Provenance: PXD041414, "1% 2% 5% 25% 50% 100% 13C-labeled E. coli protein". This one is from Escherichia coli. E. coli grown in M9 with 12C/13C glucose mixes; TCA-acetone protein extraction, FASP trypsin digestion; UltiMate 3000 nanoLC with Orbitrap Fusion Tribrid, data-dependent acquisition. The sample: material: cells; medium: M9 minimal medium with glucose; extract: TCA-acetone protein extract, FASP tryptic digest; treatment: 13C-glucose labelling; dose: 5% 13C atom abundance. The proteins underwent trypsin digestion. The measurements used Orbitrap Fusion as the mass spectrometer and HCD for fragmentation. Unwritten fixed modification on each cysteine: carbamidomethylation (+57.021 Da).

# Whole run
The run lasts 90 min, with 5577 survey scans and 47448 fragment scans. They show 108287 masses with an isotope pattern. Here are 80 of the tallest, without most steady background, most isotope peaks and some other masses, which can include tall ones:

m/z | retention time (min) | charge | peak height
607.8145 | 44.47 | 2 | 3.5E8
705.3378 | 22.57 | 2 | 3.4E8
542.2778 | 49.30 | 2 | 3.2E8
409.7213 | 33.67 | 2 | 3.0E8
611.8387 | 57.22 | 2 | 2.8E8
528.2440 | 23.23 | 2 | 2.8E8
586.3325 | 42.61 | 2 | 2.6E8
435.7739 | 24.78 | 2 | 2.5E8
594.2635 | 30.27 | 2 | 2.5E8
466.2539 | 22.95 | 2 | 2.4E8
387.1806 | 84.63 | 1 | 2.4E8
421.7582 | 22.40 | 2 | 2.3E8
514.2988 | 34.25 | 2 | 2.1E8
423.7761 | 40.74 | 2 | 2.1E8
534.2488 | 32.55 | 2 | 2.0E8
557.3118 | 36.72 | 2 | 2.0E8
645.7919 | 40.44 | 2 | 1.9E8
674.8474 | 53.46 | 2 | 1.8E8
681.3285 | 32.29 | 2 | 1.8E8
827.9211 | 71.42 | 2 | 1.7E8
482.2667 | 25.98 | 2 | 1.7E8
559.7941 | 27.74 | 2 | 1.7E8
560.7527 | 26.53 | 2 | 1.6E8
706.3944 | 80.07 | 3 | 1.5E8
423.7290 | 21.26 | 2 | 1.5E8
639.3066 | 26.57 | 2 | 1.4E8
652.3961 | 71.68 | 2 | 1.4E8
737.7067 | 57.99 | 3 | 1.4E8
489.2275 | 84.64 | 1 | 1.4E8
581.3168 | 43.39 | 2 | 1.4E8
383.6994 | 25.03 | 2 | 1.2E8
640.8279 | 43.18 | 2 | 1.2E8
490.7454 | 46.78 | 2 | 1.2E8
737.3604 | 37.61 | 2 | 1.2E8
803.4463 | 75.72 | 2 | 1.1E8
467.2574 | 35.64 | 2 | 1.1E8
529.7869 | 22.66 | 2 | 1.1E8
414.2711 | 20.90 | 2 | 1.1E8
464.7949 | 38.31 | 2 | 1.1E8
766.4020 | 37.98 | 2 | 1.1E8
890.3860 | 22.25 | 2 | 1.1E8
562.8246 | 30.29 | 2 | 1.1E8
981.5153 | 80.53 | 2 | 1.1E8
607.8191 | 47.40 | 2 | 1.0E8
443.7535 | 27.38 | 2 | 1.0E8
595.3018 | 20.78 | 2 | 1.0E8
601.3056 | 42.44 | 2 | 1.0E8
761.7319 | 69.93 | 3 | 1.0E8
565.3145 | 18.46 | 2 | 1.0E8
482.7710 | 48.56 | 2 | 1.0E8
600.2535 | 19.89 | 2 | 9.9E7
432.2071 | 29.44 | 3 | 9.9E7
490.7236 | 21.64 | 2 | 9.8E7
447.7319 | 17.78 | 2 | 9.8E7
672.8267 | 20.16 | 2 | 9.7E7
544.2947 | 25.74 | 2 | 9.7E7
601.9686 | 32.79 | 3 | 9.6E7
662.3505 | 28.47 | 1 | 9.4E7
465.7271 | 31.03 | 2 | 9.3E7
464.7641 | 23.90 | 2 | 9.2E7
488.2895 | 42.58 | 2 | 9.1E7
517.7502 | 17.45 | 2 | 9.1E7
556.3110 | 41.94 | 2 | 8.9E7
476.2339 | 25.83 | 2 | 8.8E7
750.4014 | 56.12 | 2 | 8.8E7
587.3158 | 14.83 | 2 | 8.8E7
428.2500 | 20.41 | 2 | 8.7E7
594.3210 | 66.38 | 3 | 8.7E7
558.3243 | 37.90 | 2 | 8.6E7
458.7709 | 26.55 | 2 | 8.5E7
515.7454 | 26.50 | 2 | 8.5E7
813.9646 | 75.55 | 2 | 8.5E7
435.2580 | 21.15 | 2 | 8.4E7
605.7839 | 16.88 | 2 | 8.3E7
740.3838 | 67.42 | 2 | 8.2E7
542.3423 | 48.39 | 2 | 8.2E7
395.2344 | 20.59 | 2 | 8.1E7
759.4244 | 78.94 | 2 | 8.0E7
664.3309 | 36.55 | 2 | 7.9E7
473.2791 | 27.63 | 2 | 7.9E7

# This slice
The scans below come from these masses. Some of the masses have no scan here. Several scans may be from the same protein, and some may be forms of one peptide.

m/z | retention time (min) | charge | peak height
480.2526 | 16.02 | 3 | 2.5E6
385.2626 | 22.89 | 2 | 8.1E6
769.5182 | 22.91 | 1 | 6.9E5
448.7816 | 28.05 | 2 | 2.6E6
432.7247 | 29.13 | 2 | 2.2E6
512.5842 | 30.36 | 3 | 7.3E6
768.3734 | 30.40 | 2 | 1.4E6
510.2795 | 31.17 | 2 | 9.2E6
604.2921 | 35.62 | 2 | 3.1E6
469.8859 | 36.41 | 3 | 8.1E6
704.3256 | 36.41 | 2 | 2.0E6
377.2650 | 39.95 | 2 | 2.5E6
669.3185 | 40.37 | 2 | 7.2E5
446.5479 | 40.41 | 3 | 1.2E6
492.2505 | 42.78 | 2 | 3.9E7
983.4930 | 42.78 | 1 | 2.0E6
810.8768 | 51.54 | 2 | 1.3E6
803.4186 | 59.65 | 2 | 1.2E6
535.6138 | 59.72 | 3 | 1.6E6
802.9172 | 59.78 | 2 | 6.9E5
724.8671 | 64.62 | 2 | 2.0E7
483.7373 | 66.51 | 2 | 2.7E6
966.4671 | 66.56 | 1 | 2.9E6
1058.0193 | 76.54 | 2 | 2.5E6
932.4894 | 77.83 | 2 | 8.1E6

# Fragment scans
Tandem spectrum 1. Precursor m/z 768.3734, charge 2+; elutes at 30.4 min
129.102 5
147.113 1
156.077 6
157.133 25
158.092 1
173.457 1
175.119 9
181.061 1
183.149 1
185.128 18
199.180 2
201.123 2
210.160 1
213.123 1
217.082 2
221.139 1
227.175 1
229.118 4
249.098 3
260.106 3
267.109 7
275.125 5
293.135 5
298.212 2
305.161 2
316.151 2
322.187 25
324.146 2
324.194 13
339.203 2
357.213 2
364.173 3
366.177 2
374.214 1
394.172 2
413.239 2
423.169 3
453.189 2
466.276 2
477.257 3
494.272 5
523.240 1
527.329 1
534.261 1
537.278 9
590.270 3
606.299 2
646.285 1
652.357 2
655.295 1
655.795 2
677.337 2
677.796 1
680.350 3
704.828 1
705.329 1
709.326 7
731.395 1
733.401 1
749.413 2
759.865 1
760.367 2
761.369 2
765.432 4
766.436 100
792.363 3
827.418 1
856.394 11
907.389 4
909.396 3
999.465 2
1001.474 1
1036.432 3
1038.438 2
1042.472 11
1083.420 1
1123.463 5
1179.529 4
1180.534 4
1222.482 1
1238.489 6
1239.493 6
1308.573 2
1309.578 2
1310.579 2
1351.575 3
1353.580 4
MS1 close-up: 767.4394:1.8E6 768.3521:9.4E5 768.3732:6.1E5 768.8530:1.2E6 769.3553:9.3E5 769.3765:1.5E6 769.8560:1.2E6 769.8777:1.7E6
Peaks accounted for: y1-17 = 158.092, y1 = 175.119, b2-18 = 210.160, b3-18 = 339.203, b3 = 357.213, y3 = 374.214, a4 = 466.276, b4 = 494.272, y4 = 537.278, y9^2 = 590.270, a5 = 652.357, b5 = 680.350, y6 = 709.326, precursor-17^2 = 759.865, precursor-17^2 iso1 = 760.367, b6 = 827.418, y7 = 856.394, b8 = 999.465, y8 = 1042.472, y9 = 1179.529, y9 iso1 = 1180.534, y10 = 1308.573, y10 iso1 = 1309.578, y10 iso2 = 1310.579
Possible identities:
1. KVEHWFGDYAQR (confidence 0.99)
Protein: T-protein (tyrA, P07023)
Probably co-isolated: AILDSEDDAELAHH/2 at m/z 768.35, with y1 = 156.077, b2 = 185.128, y2 = 293.135, b3 = 298.212, y3 = 364.173, b4 = 413.239, y4 = 477.257, y5 = 606.299, y6 = 677.337, y7 = 792.363, y8 = 907.389, y9 = 1036.432, y10 = 1123.463, y11 = 1238.489, y12 = 1351.575

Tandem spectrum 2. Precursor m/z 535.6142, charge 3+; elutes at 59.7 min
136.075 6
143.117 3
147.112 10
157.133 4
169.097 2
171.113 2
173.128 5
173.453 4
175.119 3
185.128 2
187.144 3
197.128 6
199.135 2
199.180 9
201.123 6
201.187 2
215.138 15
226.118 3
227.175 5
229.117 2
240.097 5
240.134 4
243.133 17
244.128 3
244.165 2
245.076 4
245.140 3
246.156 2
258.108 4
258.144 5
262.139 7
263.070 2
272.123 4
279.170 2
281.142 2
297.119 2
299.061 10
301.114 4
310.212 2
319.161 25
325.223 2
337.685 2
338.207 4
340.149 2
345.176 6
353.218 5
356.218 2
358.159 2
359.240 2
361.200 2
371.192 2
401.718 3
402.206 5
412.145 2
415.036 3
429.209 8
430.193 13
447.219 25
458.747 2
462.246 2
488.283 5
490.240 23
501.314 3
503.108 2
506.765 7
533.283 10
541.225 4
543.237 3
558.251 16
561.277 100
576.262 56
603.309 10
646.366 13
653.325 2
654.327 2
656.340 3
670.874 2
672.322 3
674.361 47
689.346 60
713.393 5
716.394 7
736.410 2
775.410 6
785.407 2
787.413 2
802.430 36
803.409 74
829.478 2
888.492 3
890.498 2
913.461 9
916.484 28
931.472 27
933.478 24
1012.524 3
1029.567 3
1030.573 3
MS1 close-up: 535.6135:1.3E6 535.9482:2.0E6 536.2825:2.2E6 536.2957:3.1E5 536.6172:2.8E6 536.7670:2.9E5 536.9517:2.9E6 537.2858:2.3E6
Peaks accounted for: y1 = 147.112, internal-AI-28 = 157.133, internal-AI = 185.128, internal-LL-28 = 199.180, internal-IE-28 = 215.138, internal-LL = 227.175, internal-EQ-18 = 240.097, internal-IE = 243.133, y2-18 = 244.128, internal-EQ = 258.108, y2 = 262.139, b5^2 = 281.142, internal-QGD = 301.114, y3 = 319.161, b6^2 = 337.685, internal-IEL-18 = 338.207, y6^2 = 345.176, internal-IEL = 356.218, b3 = 361.200, internal-LEQ = 371.192, y7^2 = 401.718, b7^2 = 402.206, y4-18 = 429.209, y4-17 = 430.193, y4 = 447.219, b8^2 = 458.747, a4 = 462.246, b4 = 490.240, a5 = 533.283, y5-18 = 558.251, b5 = 561.277, y5 = 576.262, a6 = 646.366, y6-17 = 672.322, b6 = 674.361, y6 = 689.346, a7 = 775.410, y7 = 802.430, b7 = 803.409, a8 = 888.492, y8-18 = 913.461, b8 = 916.484, y8 = 931.472, b9 = 1029.567, b9 iso1 = 1030.573
Possible identities:
1. RFGEAIELLEQGDK (confidence 0.99)
Protein: T-protein (tyrA, P07023)

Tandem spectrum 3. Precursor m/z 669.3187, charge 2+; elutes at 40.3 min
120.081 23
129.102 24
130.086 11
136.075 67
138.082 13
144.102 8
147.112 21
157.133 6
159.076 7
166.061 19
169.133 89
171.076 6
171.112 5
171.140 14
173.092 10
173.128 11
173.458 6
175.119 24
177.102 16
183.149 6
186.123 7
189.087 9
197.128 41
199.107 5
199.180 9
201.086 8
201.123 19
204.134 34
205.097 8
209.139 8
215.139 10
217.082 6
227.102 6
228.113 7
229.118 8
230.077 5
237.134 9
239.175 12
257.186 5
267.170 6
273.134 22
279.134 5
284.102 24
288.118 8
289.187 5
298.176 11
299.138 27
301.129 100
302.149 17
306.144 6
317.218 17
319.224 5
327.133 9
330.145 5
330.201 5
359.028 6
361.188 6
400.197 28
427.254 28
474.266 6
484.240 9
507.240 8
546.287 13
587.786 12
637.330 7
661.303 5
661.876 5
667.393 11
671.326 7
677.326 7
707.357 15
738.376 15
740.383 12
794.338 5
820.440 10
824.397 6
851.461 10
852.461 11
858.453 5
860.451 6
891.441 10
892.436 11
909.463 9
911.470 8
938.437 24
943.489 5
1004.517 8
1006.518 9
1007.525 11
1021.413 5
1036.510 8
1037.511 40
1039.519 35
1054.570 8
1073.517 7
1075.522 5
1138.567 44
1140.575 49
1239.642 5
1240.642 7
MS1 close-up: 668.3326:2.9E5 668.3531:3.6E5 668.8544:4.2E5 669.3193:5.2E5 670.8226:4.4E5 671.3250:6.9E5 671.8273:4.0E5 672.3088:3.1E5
Peaks accounted for: immonium F = 120.081, y1-18 = 129.102, y1-17 = 130.086, immonium Y = 136.075, y1 = 147.112, y2-18 = 186.123, y2 = 204.134, internal-GGD = 230.077, a2 = 273.134, b2 = 301.129, y3 = 317.218, internal-VNF = 361.188, b3 = 400.197, y6 = 546.287, y11^2 = 587.786, b5 = 661.303, y7 = 677.326, y8 = 824.397, y9 = 938.437, b9 = 1021.413, y10 = 1037.511
Possible identities:
1. YHVNFMGGDLGK (confidence 0.99)
Protein: Thiol:disulfide interchange protein DsbA (dsbA, P0AEG5)

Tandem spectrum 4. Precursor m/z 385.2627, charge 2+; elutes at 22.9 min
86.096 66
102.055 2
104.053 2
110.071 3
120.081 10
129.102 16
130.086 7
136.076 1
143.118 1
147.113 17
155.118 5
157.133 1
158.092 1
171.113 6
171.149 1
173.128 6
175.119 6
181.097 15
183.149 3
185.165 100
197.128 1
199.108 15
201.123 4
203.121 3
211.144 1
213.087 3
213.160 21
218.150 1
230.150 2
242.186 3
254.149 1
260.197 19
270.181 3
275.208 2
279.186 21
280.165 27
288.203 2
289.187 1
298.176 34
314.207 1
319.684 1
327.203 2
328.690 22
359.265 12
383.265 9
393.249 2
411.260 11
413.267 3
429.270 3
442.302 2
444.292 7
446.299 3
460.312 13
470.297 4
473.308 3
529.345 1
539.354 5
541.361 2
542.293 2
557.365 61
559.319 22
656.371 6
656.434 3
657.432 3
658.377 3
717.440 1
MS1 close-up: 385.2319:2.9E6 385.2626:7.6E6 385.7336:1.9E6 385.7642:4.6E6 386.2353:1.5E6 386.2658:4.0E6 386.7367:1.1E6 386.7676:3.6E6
Peaks accounted for: immonium L/I = 86.096, y1-18 = 129.102, y1-17 = 130.086, y1 = 147.113, internal-PT-28 = 171.113, internal-TV-28 = 173.128, internal-PT-18 = 181.097, a2 = 185.165, internal-VP = 197.128, internal-PT = 199.108, internal-TV = 201.123, b2 = 213.160, y2-18 = 242.186, y2 = 260.197, y5-18^2 = 270.181, y5^2 = 279.186, internal-VPT-18 = 280.165, internal-VPT = 298.176, internal-TVL = 314.207, y3 = 359.265, a4 = 383.265, b4-18 = 393.249, b4 = 411.260, y4-18 = 442.302, y4 = 460.312, y5-18 = 539.354, y5 = 557.365, y6 = 656.434
Possible identities:
1. IVPTVLK (confidence 0.99)
Protein: Probable quinol monooxygenase YgiN (ygiN, P0ADU3)

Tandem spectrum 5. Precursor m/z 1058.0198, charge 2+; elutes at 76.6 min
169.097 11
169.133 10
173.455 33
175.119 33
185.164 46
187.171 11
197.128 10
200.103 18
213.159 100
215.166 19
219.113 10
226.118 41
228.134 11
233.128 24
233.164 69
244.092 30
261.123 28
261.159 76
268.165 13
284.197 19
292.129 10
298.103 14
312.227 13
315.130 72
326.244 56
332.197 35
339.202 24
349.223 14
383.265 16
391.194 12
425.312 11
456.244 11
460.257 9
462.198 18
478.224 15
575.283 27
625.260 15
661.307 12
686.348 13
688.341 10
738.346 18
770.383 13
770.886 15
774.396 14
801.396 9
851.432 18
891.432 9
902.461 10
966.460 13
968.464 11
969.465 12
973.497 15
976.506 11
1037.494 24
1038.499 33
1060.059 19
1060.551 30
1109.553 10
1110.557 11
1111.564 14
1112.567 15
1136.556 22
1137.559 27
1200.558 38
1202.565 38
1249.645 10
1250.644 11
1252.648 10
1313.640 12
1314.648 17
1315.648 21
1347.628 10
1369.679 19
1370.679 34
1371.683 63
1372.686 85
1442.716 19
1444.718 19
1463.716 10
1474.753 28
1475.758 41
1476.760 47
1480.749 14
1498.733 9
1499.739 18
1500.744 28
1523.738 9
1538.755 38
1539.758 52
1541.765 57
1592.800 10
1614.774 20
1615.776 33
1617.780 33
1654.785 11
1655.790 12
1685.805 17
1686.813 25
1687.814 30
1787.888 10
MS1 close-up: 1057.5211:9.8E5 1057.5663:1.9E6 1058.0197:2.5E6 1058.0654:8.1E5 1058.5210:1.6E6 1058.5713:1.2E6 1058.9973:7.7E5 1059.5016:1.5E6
Peaks accounted for: y1 = 175.119, a2 = 233.164, b2 = 261.159, internal-AQD = 315.130, b3 = 332.197, internal-PQL = 339.202, y3 = 391.194, b4 = 460.257, internal-FAQD = 462.198, y4 = 478.224, b5 = 575.283, y5 = 625.260, y6 = 738.346, y7 = 851.432, y15^2 = 891.432, y8-64 = 902.461, y8 = 966.460, y9-64 = 973.497, y9 = 1037.494, y9 iso1 = 1038.499, y10-64 = 1136.556, y10-64 iso1 = 1137.559, y10 = 1200.558, y11-64 = 1249.645, y11-64 iso1 = 1250.644, y11 = 1313.640, y11 iso1 = 1314.648, y11 iso2 = 1315.648, y13-64 = 1474.753, y13-64 iso1 = 1475.758, y13-64 iso2 = 1476.760, y13 = 1538.755, y13 iso1 = 1539.758
Possible identities:
1. LFAQDPQLYADIIM(+15.99)SSER picked at isotope +2 (confidence 0.99)
Protein: T-protein (tyrA, P07023)

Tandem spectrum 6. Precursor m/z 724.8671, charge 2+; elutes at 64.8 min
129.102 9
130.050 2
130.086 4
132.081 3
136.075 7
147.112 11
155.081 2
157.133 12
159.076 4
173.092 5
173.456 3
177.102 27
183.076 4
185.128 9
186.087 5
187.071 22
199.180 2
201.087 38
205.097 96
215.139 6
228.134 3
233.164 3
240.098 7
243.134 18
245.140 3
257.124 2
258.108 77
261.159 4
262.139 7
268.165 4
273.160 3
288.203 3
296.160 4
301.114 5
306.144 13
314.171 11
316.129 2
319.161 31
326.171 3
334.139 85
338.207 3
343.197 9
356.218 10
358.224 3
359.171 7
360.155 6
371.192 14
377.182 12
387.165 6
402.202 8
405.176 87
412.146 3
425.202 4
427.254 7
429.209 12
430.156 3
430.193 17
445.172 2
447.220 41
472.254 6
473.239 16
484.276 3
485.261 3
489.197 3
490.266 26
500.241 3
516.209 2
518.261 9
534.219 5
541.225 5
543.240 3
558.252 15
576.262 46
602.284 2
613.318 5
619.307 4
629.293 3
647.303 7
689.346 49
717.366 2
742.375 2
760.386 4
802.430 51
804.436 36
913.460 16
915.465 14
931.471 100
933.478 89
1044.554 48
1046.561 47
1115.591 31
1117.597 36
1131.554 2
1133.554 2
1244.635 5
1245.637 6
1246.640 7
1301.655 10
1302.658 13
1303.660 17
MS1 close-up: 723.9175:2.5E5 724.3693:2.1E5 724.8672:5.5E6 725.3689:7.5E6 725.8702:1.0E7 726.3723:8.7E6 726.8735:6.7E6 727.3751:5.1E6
Compared with scan 2, this peptide measures about 156.10 Da lighter. Recurring here: scan 2's y1, y2, y3, y4, y5, y6, y7 and y8. Moved by the same mass: scan 2's b3 to 205.097 (b2 here), b4 to 334.139 (b3 here), b5 to 405.176 (b4 here), b6 to 518.261 (b5 here), b7 to 647.303 (b6 here).
Peaks accounted for: y1-18 = 129.102, y1-17 = 130.086, y1 = 147.112, internal-AI-28 = 157.133, internal-GE-28 = 159.076, internal-EA-28 = 173.092, a2 = 177.102, internal-EA-18 = 183.076, internal-AI = 185.128, internal-QG = 186.087, internal-GE = 187.071, internal-EA = 201.087, b2 = 205.097, internal-IE-28 = 215.139, internal-EQ-18 = 240.098, internal-IE = 243.134, internal-EQ = 258.108, y2 = 262.139, internal-EAI-18 = 296.160, internal-QGD = 301.114, a3 = 306.144, internal-EAI = 314.171, b3-18 = 316.129, y3 = 319.161, b3 = 334.139, internal-IEL-18 = 338.207, internal-IEL = 356.218, internal-LEQ = 371.192, a4 = 377.182, b4-18 = 387.165, b4 = 405.176, internal-AIEL = 427.254, y4-18 = 429.209, internal-EQGD = 430.156, y4-17 = 430.193, y4 = 447.220, internal-LLEQ = 484.276, internal-ELLE = 485.261, a5 = 490.266, b5 = 518.261, y5-18 = 558.252, y5 = 576.262, a6 = 619.307, b6-18 = 629.293, b6 = 647.303, y6 = 689.346, b7-18 = 742.375, b7 = 760.386, y7 = 802.430, y8-18 = 913.460, y8 = 931.471, y9 = 1044.554, y10 = 1115.591, y11 = 1244.635, y11 iso1 = 1245.637, y11 iso2 = 1246.640, y12 = 1301.655, y12 iso1 = 1302.658, y12 iso2 = 1303.660
Possible identities:
1. FGEAIELLEQGDK (confidence 0.99)
Protein: T-protein (tyrA, P07023)

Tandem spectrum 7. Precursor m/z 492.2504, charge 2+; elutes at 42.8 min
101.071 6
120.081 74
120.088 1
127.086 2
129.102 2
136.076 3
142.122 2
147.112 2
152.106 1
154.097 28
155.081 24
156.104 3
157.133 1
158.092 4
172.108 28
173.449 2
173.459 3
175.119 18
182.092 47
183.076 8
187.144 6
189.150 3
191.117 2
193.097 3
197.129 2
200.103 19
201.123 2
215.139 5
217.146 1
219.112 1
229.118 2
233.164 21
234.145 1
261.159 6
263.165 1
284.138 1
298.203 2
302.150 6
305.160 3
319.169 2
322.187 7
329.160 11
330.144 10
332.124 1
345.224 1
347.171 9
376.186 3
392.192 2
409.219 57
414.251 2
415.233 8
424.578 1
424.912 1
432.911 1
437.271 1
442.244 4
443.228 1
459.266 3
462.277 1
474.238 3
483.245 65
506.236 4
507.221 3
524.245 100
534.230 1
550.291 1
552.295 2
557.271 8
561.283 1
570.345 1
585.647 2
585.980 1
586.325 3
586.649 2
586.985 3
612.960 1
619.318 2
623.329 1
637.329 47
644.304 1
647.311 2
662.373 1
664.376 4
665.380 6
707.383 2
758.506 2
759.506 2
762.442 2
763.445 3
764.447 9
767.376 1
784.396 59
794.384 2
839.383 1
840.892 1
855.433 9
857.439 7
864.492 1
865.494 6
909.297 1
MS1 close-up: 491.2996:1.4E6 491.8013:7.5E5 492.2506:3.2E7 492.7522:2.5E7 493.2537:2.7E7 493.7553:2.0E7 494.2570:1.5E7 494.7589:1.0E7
Peaks accounted for: a1 = 101.071, immonium F = 120.081, y1-17 = 158.092, a2 = 172.108, y1 = 175.119, b2-18 = 182.092, b2-17 = 183.076, internal-AF-28 = 191.117, b2 = 200.103, internal-ID-28 = 201.123, internal-AF = 219.112, internal-ID = 229.118, internal-FI-28 = 233.164, internal-FI = 261.159, y2-17 = 305.160, y5^2 = 319.169, y2 = 322.187, b3-18 = 329.160, b3-17 = 330.144, b3 = 347.171, internal-FID = 376.186, y3-17 = 392.192, y3 = 409.219, b4-18 = 442.244, b4-17 = 443.228, precursor-18^2 = 483.245, y4-18 = 506.236, y4-17 = 507.221, y4 = 524.245, b5-18 = 557.271, y5-18 = 619.318, y5 = 637.329, b6-18 = 644.304, y6-17 = 767.376, y6 = 784.396, y7 = 855.433
Possible identities:
1. QAFIDSFR (confidence 0.99)
Protein: T-protein (tyrA, P07023)

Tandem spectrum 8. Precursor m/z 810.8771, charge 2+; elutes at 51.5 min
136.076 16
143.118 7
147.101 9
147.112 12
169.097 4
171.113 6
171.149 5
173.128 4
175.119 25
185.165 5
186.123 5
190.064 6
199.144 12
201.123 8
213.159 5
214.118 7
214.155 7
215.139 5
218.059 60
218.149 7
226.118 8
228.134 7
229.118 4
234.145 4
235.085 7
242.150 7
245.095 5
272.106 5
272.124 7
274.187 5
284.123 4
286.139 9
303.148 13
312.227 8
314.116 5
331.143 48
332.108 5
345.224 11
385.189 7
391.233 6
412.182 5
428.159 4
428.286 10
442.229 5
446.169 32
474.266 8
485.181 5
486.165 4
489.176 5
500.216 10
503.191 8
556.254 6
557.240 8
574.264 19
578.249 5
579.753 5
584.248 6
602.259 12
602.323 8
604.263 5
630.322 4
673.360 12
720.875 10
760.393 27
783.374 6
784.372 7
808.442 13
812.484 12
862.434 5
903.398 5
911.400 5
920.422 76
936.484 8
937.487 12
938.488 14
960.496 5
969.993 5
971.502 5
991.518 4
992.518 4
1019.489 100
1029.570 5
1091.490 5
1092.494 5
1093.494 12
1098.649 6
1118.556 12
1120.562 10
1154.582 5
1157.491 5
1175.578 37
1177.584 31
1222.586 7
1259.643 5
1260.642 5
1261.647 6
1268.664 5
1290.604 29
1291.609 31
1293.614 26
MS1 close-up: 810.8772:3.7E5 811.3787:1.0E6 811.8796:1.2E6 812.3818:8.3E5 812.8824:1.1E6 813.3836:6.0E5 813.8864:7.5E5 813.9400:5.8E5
Peaks accounted for: internal-GL-28 = 143.118, internal-GL = 171.113, internal-VV-28 = 171.149, y1 = 175.119, a2 = 190.064, internal-VV = 199.144, internal-LD-28 = 201.123, b2 = 218.059, internal-LD = 229.118, internal-DGV = 272.124, y2 = 274.187, internal-GLD = 286.139, a3 = 303.148, b3 = 331.143, y3 = 345.224, b4-18 = 428.159, b4 = 446.169, y4 = 474.266, b5-18 = 485.181, b5 = 503.191, a6 = 574.264, b6-18 = 584.248, b6 = 602.259, y5 = 602.323, y6 = 673.360, y7 = 760.393, y8-17 = 903.398, y8 = 920.422, y9 = 1019.489, y10 = 1118.556, y11 = 1175.578, y12 = 1290.604, y12 iso1 = 1291.609
Possible identities:
1. CGLDGVVCSAQEAVR (confidence 0.99)
Protein: Orotidine 5'-phosphate decarboxylase (pyrF, P08244)

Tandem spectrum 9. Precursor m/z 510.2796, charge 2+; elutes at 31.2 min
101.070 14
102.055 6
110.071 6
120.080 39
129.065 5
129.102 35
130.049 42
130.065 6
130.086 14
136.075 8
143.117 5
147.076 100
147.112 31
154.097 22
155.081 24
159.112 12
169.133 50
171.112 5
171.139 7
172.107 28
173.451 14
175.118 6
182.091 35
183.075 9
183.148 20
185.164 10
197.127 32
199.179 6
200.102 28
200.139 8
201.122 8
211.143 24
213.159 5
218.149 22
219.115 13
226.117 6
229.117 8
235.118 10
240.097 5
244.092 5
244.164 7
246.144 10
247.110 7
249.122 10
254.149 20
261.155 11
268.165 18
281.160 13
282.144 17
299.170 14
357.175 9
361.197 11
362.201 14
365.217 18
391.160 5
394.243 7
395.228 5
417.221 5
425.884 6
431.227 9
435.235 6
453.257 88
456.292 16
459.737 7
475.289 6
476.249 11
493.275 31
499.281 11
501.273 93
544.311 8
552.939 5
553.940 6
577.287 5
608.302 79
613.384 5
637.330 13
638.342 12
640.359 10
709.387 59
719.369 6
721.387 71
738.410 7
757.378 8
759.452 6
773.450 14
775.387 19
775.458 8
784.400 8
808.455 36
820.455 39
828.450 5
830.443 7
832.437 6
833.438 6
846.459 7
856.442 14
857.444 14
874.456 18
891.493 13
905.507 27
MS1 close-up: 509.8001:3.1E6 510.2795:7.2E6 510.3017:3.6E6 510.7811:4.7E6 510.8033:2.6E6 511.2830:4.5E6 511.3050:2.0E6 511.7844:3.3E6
Peaks accounted for: a1 = 101.070, immonium F = 120.080, y1-18 = 129.102, y1-17 = 130.086, y1 = 147.112, a2 = 172.107, b2-18 = 182.091, b2-17 = 183.075, b2 = 200.102, y2-18 = 200.139, y2-17 = 201.122, y2 = 218.149, b3-18 = 281.160, b3-17 = 282.144, b3 = 299.170, internal-LDQ = 357.175, y6^2 = 361.197, y3 = 365.217, internal-DQF = 391.160, b4-18 = 394.243, b4-17 = 395.228, y4-17 = 476.249, y4 = 493.275, precursor-18^2 = 501.273, y5 = 608.302, b6-18 = 637.330, y6 = 721.387, b7-18 = 784.400, y7 = 820.455, y8-17 = 874.456, y8 = 891.493
Possible identities:
1. QAVLDQFAK (confidence 0.99)
Protein: Probable quinol monooxygenase YgiN (ygiN, P0ADU3)

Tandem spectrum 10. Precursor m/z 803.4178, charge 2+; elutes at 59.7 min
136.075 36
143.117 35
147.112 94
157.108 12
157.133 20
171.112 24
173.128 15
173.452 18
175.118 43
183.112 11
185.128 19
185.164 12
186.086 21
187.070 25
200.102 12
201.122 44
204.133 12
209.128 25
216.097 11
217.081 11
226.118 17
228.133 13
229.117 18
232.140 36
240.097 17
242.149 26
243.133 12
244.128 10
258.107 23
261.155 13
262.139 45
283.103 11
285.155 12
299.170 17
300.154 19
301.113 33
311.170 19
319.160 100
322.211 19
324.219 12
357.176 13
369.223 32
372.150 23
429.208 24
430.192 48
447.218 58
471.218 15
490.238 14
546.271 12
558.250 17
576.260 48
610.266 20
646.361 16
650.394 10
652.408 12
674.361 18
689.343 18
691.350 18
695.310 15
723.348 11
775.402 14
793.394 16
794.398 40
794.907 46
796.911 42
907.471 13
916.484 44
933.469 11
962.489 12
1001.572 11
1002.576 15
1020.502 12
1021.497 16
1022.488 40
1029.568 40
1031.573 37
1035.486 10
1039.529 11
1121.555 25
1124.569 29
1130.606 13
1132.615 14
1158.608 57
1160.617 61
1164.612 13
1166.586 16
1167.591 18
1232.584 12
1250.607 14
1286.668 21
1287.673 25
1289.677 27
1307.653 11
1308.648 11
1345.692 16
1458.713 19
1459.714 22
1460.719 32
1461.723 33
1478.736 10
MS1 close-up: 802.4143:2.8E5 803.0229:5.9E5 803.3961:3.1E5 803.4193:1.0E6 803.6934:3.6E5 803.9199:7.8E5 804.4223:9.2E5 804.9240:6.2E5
Peaks accounted for: y1 = 147.112, internal-GEA-18 = 240.097, y2-18 = 244.128, internal-GEA = 258.107, y2 = 262.139, internal-QGD = 301.113, y3 = 319.160, y4-18 = 429.208, y4-17 = 430.192, y4 = 447.218, b4 = 490.238, y5-18 = 558.250, y5 = 576.260, a6 = 646.361, b6 = 674.361, y6 = 689.343, precursor-17^2 = 794.398, precursor-17^2 iso1 = 794.907, b8 = 916.484, a9 = 1001.572, a9 iso1 = 1002.576, b9 = 1029.568, b10 = 1158.608, b11 = 1286.668, b11 iso1 = 1287.673, b13 = 1458.713, b13 iso1 = 1459.714, b13 iso2 = 1460.719, b13 iso3 = 1461.723
Possible identities:
1. RFGEAIELLEQGDK picked at isotope +1 (confidence 0.99)
Protein: T-protein (tyrA, P07023)

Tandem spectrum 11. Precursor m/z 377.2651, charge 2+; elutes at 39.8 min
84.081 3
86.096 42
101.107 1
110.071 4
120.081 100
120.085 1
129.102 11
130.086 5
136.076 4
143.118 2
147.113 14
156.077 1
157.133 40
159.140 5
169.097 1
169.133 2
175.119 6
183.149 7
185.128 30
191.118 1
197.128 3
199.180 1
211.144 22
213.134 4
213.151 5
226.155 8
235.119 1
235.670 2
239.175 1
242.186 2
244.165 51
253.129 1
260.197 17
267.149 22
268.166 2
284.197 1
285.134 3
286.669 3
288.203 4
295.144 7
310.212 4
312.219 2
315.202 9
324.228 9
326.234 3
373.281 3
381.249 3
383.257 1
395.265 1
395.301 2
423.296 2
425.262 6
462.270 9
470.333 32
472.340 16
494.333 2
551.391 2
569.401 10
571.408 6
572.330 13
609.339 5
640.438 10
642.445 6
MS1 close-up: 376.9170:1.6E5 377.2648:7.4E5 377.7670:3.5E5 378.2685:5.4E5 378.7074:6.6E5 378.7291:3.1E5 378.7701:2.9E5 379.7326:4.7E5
Peaks accounted for: immonium K-17 = 84.081, immonium L/I = 86.096, immonium K = 101.107, y1-18 = 129.102, y1-17 = 130.086, y1 = 147.113, a2 = 157.133, b2 = 185.128, y4^2 = 235.670, y2-18 = 242.186, y2 = 260.197, internal-AVP = 268.166, b3 = 284.197, internal-VPL = 310.212, internal-PLI = 324.228, y3 = 373.281, b4 = 381.249, internal-VPLI = 423.296, y4 = 470.333, b5 = 494.333, y5 = 569.401, y6 = 640.438
Possible identities:
1. LAVPLIK (confidence 0.99)
Protein: Glucose-1-phosphate thymidylyltransferase 1 (rfbA, P37744)

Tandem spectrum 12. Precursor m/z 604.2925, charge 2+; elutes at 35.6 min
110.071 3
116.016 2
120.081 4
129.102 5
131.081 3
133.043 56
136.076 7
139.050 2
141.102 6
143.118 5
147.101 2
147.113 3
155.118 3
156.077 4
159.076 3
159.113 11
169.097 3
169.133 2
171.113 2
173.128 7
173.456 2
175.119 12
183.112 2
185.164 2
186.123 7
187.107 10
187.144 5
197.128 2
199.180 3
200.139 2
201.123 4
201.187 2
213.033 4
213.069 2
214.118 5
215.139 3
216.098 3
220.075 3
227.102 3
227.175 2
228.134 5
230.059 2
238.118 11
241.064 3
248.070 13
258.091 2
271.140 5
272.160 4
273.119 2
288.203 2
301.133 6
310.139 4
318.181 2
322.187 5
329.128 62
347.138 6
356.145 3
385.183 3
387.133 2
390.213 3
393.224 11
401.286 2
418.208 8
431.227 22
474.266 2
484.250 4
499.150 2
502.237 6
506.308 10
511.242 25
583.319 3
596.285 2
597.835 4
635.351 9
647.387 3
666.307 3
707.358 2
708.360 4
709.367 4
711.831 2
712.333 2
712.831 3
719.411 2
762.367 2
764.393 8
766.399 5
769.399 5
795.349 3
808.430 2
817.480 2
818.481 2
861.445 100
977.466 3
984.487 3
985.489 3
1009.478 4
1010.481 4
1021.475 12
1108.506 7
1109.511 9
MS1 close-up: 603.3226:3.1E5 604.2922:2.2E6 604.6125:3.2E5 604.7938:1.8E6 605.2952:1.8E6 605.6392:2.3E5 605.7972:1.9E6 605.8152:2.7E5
Peaks accounted for: immonium F = 120.081, immonium C(cam) = 133.043, a2 = 159.113, b2-18 = 169.097, y1 = 175.119, b2 = 187.107, internal-SC-28 = 220.075, internal-PE = 227.102, internal-SC-18 = 230.059, internal-SC = 248.070, internal-CP = 258.091, y5^2 = 318.181, y2 = 322.187, b3-18 = 329.128, b3 = 347.138, internal-PEE = 356.145, internal-CPE = 387.133, y3 = 393.224, y7^2 = 431.227, y8-18^2 = 502.237, y4 = 506.308, y8^2 = 511.242, y5 = 635.351, y6 = 764.393, y7 = 861.445, y8 = 1021.475, y9 = 1108.506, y9 iso1 = 1109.511
Possible identities:
1. VSCPEEIAFR (confidence 0.99)
Protein: Glucose-1-phosphate thymidylyltransferase 1 (rfbA, P37744)

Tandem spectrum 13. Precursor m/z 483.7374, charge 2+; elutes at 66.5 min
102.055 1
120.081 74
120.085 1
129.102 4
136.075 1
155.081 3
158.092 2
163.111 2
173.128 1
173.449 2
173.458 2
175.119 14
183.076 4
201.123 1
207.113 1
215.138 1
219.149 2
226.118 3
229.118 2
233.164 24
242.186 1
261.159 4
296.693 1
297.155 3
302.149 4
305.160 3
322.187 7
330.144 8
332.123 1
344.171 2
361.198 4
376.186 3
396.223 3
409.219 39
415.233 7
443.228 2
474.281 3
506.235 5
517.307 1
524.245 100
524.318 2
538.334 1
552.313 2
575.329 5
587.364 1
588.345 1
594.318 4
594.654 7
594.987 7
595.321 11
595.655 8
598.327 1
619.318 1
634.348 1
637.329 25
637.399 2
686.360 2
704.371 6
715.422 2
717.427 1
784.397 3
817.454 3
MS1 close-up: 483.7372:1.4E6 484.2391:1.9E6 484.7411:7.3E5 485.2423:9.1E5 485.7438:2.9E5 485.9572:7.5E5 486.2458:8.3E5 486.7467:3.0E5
Compared with scan 7, this peptide measures about 17.03 Da lighter. The peaks in common include scan 7's y1, y2, y3, y4, y5 and y6. Moved by the same mass: that scan's b2 to 183.076, b3 to 330.144.
Peaks accounted for: immonium F = 120.081, a2 = 155.081, y1-17 = 158.092, y1 = 175.119, b2 = 183.076, internal-ID-28 = 201.123, internal-ID = 229.118, internal-FI-28 = 233.164, internal-FI = 261.159, a3 = 302.149, y2-17 = 305.160, y2 = 322.187, b3 = 330.144, internal-FID = 376.186, y3 = 409.219, a4 = 415.233, b4 = 443.228, y4-18 = 506.235, y4 = 524.245, y5-18 = 619.318, y5 = 637.329, y6 = 784.397
Possible identities:
1. (-17.03)-QAFIDSFR (confidence 0.99)
Protein: T-protein (tyrA, P07023)

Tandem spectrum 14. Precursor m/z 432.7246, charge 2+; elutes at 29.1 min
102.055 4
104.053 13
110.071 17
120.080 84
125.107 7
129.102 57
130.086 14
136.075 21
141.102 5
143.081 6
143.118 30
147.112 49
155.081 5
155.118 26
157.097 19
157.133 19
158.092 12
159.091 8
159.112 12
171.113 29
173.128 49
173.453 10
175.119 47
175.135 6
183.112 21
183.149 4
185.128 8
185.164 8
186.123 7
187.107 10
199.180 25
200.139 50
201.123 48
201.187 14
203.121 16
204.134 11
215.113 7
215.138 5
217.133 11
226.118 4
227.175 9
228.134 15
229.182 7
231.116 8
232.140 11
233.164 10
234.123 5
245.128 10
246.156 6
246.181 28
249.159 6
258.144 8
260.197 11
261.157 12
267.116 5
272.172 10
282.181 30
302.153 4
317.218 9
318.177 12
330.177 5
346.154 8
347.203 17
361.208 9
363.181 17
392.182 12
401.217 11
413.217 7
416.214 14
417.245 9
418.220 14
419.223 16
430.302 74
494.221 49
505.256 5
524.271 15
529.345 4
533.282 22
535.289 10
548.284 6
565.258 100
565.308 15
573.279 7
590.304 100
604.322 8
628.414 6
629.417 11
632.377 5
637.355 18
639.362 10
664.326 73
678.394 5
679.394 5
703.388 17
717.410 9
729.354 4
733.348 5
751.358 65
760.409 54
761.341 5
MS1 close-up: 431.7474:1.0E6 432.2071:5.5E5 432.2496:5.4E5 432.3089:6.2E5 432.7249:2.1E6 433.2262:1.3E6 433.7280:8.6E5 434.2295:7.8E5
Peaks accounted for: immonium M = 104.053, y1-17 = 158.092, a2 = 173.128, y1 = 175.119, b2-18 = 183.112, b2 = 201.123, y2-17 = 215.113, y2 = 232.140, internal-SVA = 258.144, b3-18 = 282.181, internal-VAM = 302.153, y3-17 = 346.154, y3 = 363.181, y4 = 494.221, y5 = 565.258, y6 = 664.326, y7-18 = 733.348, y7 = 751.358
Possible identities:
1. LSVAMMGR (confidence 0.99)
Protein: Glucose-1-phosphate thymidylyltransferase 1 (rfbA, P37744)

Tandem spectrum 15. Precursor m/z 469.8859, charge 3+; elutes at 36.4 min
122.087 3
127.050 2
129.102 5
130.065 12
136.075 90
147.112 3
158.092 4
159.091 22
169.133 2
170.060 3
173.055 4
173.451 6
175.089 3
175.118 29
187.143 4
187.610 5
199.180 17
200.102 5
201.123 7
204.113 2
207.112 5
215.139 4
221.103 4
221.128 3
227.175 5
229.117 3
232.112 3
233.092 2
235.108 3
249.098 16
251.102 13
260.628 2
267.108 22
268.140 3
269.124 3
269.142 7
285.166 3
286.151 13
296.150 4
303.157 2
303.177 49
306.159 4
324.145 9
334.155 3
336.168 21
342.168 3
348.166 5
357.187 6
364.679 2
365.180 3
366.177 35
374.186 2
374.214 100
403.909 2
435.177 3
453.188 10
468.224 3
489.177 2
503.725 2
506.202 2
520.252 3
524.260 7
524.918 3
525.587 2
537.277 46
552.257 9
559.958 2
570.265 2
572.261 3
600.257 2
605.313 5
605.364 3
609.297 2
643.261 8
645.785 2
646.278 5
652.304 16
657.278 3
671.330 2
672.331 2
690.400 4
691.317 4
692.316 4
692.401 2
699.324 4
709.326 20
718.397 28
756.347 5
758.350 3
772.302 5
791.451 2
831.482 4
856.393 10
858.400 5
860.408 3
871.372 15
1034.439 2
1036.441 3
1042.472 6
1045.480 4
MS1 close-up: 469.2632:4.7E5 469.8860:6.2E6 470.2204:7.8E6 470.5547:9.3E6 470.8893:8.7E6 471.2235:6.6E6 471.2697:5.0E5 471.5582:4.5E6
Against scan 1, this peptide measures about 128.10 Da lighter. The peaks in common include that scan's y1, y3, y4, y6, y7 and y8. Moved by the same mass: that scan's b3 to 229.117 (b2 here), b4 to 366.177 (b3 here), b5 to 552.257 (b4 here), b6 to 699.324 (b5 here), b8 to 871.372 (b7 here).
Peaks accounted for: immonium Y = 136.075, y1-17 = 158.092, immonium W = 159.091, internal-GD = 173.055, y1 = 175.118, y3^2 = 187.610, internal-AQ = 200.102, a2 = 201.123, internal-YA-28 = 207.112, b2 = 229.117, internal-YA = 235.108, internal-EH-18 = 249.098, y4-17^2 = 260.628, internal-EH = 267.108, y4^2 = 269.142, y2-18 = 285.166, y2-17 = 286.151, internal-HW-28 = 296.150, y2 = 303.177, internal-WF-28 = 306.159, internal-HW = 324.145, internal-WF = 334.155, b3-18 = 348.166, y3-17 = 357.187, b3 = 366.177, y3 = 374.214, internal-EHW-18 = 435.177, internal-EHW = 453.188, internal-WFGD = 506.202, y4-17 = 520.252, a4 = 524.260, y4 = 537.277, b4 = 552.257, internal-EHWF = 600.257, y10-18^2 = 645.785, y10-17^2 = 646.278, y5 = 652.304, a5 = 671.330, y6-18 = 691.317, b5 = 699.324, y6 = 709.326, b6 = 756.347, y7 = 856.393, b7 = 871.372, b8 = 1034.439, y8 = 1042.472
Possible identities:
1. VEHWFGDYAQR (confidence 0.99)
Protein: T-protein (tyrA, P07023)

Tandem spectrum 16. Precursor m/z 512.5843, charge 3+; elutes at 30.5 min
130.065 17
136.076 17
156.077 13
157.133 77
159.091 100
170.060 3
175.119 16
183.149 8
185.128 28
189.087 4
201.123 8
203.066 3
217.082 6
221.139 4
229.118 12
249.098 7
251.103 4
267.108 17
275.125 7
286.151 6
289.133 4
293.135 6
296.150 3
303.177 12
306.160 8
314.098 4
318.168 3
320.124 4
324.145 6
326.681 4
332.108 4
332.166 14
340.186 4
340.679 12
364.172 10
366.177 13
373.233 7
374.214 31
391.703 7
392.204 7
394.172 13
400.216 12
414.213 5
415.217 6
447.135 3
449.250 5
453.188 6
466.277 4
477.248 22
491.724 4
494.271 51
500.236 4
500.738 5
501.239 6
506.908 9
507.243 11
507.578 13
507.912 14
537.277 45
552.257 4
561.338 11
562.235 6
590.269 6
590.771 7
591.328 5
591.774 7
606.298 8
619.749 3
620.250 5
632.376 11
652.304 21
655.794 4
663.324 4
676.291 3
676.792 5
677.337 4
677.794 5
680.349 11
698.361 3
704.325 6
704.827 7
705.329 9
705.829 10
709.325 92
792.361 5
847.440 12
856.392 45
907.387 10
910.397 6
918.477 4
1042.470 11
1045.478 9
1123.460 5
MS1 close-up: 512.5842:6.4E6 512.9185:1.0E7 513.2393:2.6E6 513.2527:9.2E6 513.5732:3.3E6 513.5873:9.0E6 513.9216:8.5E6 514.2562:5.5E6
Same neutral mass as scan 1, at another charge and at about the same time. Recurring here: that scan's b5, y1, y3, y4, y6, y7, y8 and y9^2.
Peaks accounted for: immonium Y = 136.076, immonium W = 159.091, y1 = 175.119, internal-VE-28 = 201.123, internal-VE = 229.118, internal-EH-18 = 249.098, internal-EH = 267.108, y2-17 = 286.151, internal-HW-28 = 296.150, y2 = 303.177, internal-FGD = 320.124, internal-HW = 324.145, b5-17^2 = 332.166, b3-17 = 340.186, b5^2 = 340.679, internal-VEH = 366.177, y3 = 374.214, b6^2 = 414.213, internal-EHW = 453.188, a4 = 466.277, b4-17 = 477.248, b8-17^2 = 491.724, b4 = 494.271, b8^2 = 500.236, b8^2 iso1 = 500.738, b8^2 iso2 = 501.239, precursor-17^3 = 506.908, precursor-17^3 iso1 = 507.243, precursor-17^3 iso2 = 507.578, precursor-17^3 iso3 = 507.912, y4 = 537.277, internal-VEHW = 552.257, y9^2 = 590.269, y9^2 iso1 = 590.771, y5 = 652.304, b5-17 = 663.324, b5 = 680.349, y11^2 = 704.325, y11^2 iso1 = 704.827, y11^2 iso2 = 705.329, y11^2 iso3 = 705.829, y6 = 709.325, y7 = 856.392, y8 = 1042.470
Possible identities:
1. KVEHWFGDYAQR (confidence 0.99)
Protein: T-protein (tyrA, P07023)

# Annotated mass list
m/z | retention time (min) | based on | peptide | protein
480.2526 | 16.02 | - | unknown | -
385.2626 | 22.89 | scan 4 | IVPTVLK | ygiN
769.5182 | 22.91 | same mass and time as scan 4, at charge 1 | IVPTVLK | ygiN
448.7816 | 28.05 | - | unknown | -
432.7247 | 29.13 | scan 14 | LSVAMMGR | rfbA
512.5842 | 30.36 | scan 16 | KVEHWFGDYAQR | tyrA
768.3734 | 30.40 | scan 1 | KVEHWFGDYAQR | tyrA
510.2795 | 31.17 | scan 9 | QAVLDQFAK | ygiN
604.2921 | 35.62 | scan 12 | VSCPEEIAFR | rfbA
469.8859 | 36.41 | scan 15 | VEHWFGDYAQR | tyrA
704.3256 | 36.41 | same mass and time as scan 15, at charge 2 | VEHWFGDYAQR | tyrA
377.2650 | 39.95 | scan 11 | LAVPLIK | rfbA
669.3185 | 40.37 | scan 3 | YHVNFMGGDLGK | dsbA
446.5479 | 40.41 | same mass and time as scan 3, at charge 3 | YHVNFMGGDLGK | dsbA
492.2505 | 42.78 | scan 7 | QAFIDSFR | tyrA
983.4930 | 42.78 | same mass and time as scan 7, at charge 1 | QAFIDSFR | tyrA
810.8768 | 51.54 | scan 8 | CGLDGVVCSAQEAVR | pyrF
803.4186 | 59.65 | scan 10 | RFGEAIELLEQGDK picked at isotope +1 | tyrA
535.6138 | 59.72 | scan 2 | RFGEAIELLEQGDK | tyrA
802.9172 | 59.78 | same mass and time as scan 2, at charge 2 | RFGEAIELLEQGDK | tyrA
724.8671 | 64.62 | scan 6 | FGEAIELLEQGDK | tyrA
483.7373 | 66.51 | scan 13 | (-17.03)-QAFIDSFR | tyrA
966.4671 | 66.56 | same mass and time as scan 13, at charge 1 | (-17.03)-QAFIDSFR | tyrA
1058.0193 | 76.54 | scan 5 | LFAQDPQLYADIIM(+15.99)SSER picked at isotope +2 | tyrA
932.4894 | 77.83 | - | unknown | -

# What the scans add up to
- Scans 1, 2, 5, 6, 7, 10, 13, 15 and 16: 6 peptides of T-protein (tyrA, P07023). These scans cover residues 295-312 and 323-356 of its 373 residues.
- Scans 4 and 9: 2 peptides of Probable quinol monooxygenase YgiN (ygiN, P0ADU3). These scans cover residues 18-33 of its 104 residues.
- Scans 11, 12 and 14: 3 peptides of Glucose-1-phosphate thymidylyltransferase 1 (rfbA, P37744). These scans cover residues 213-220, 251-260 and 272-278 of its 293 residues.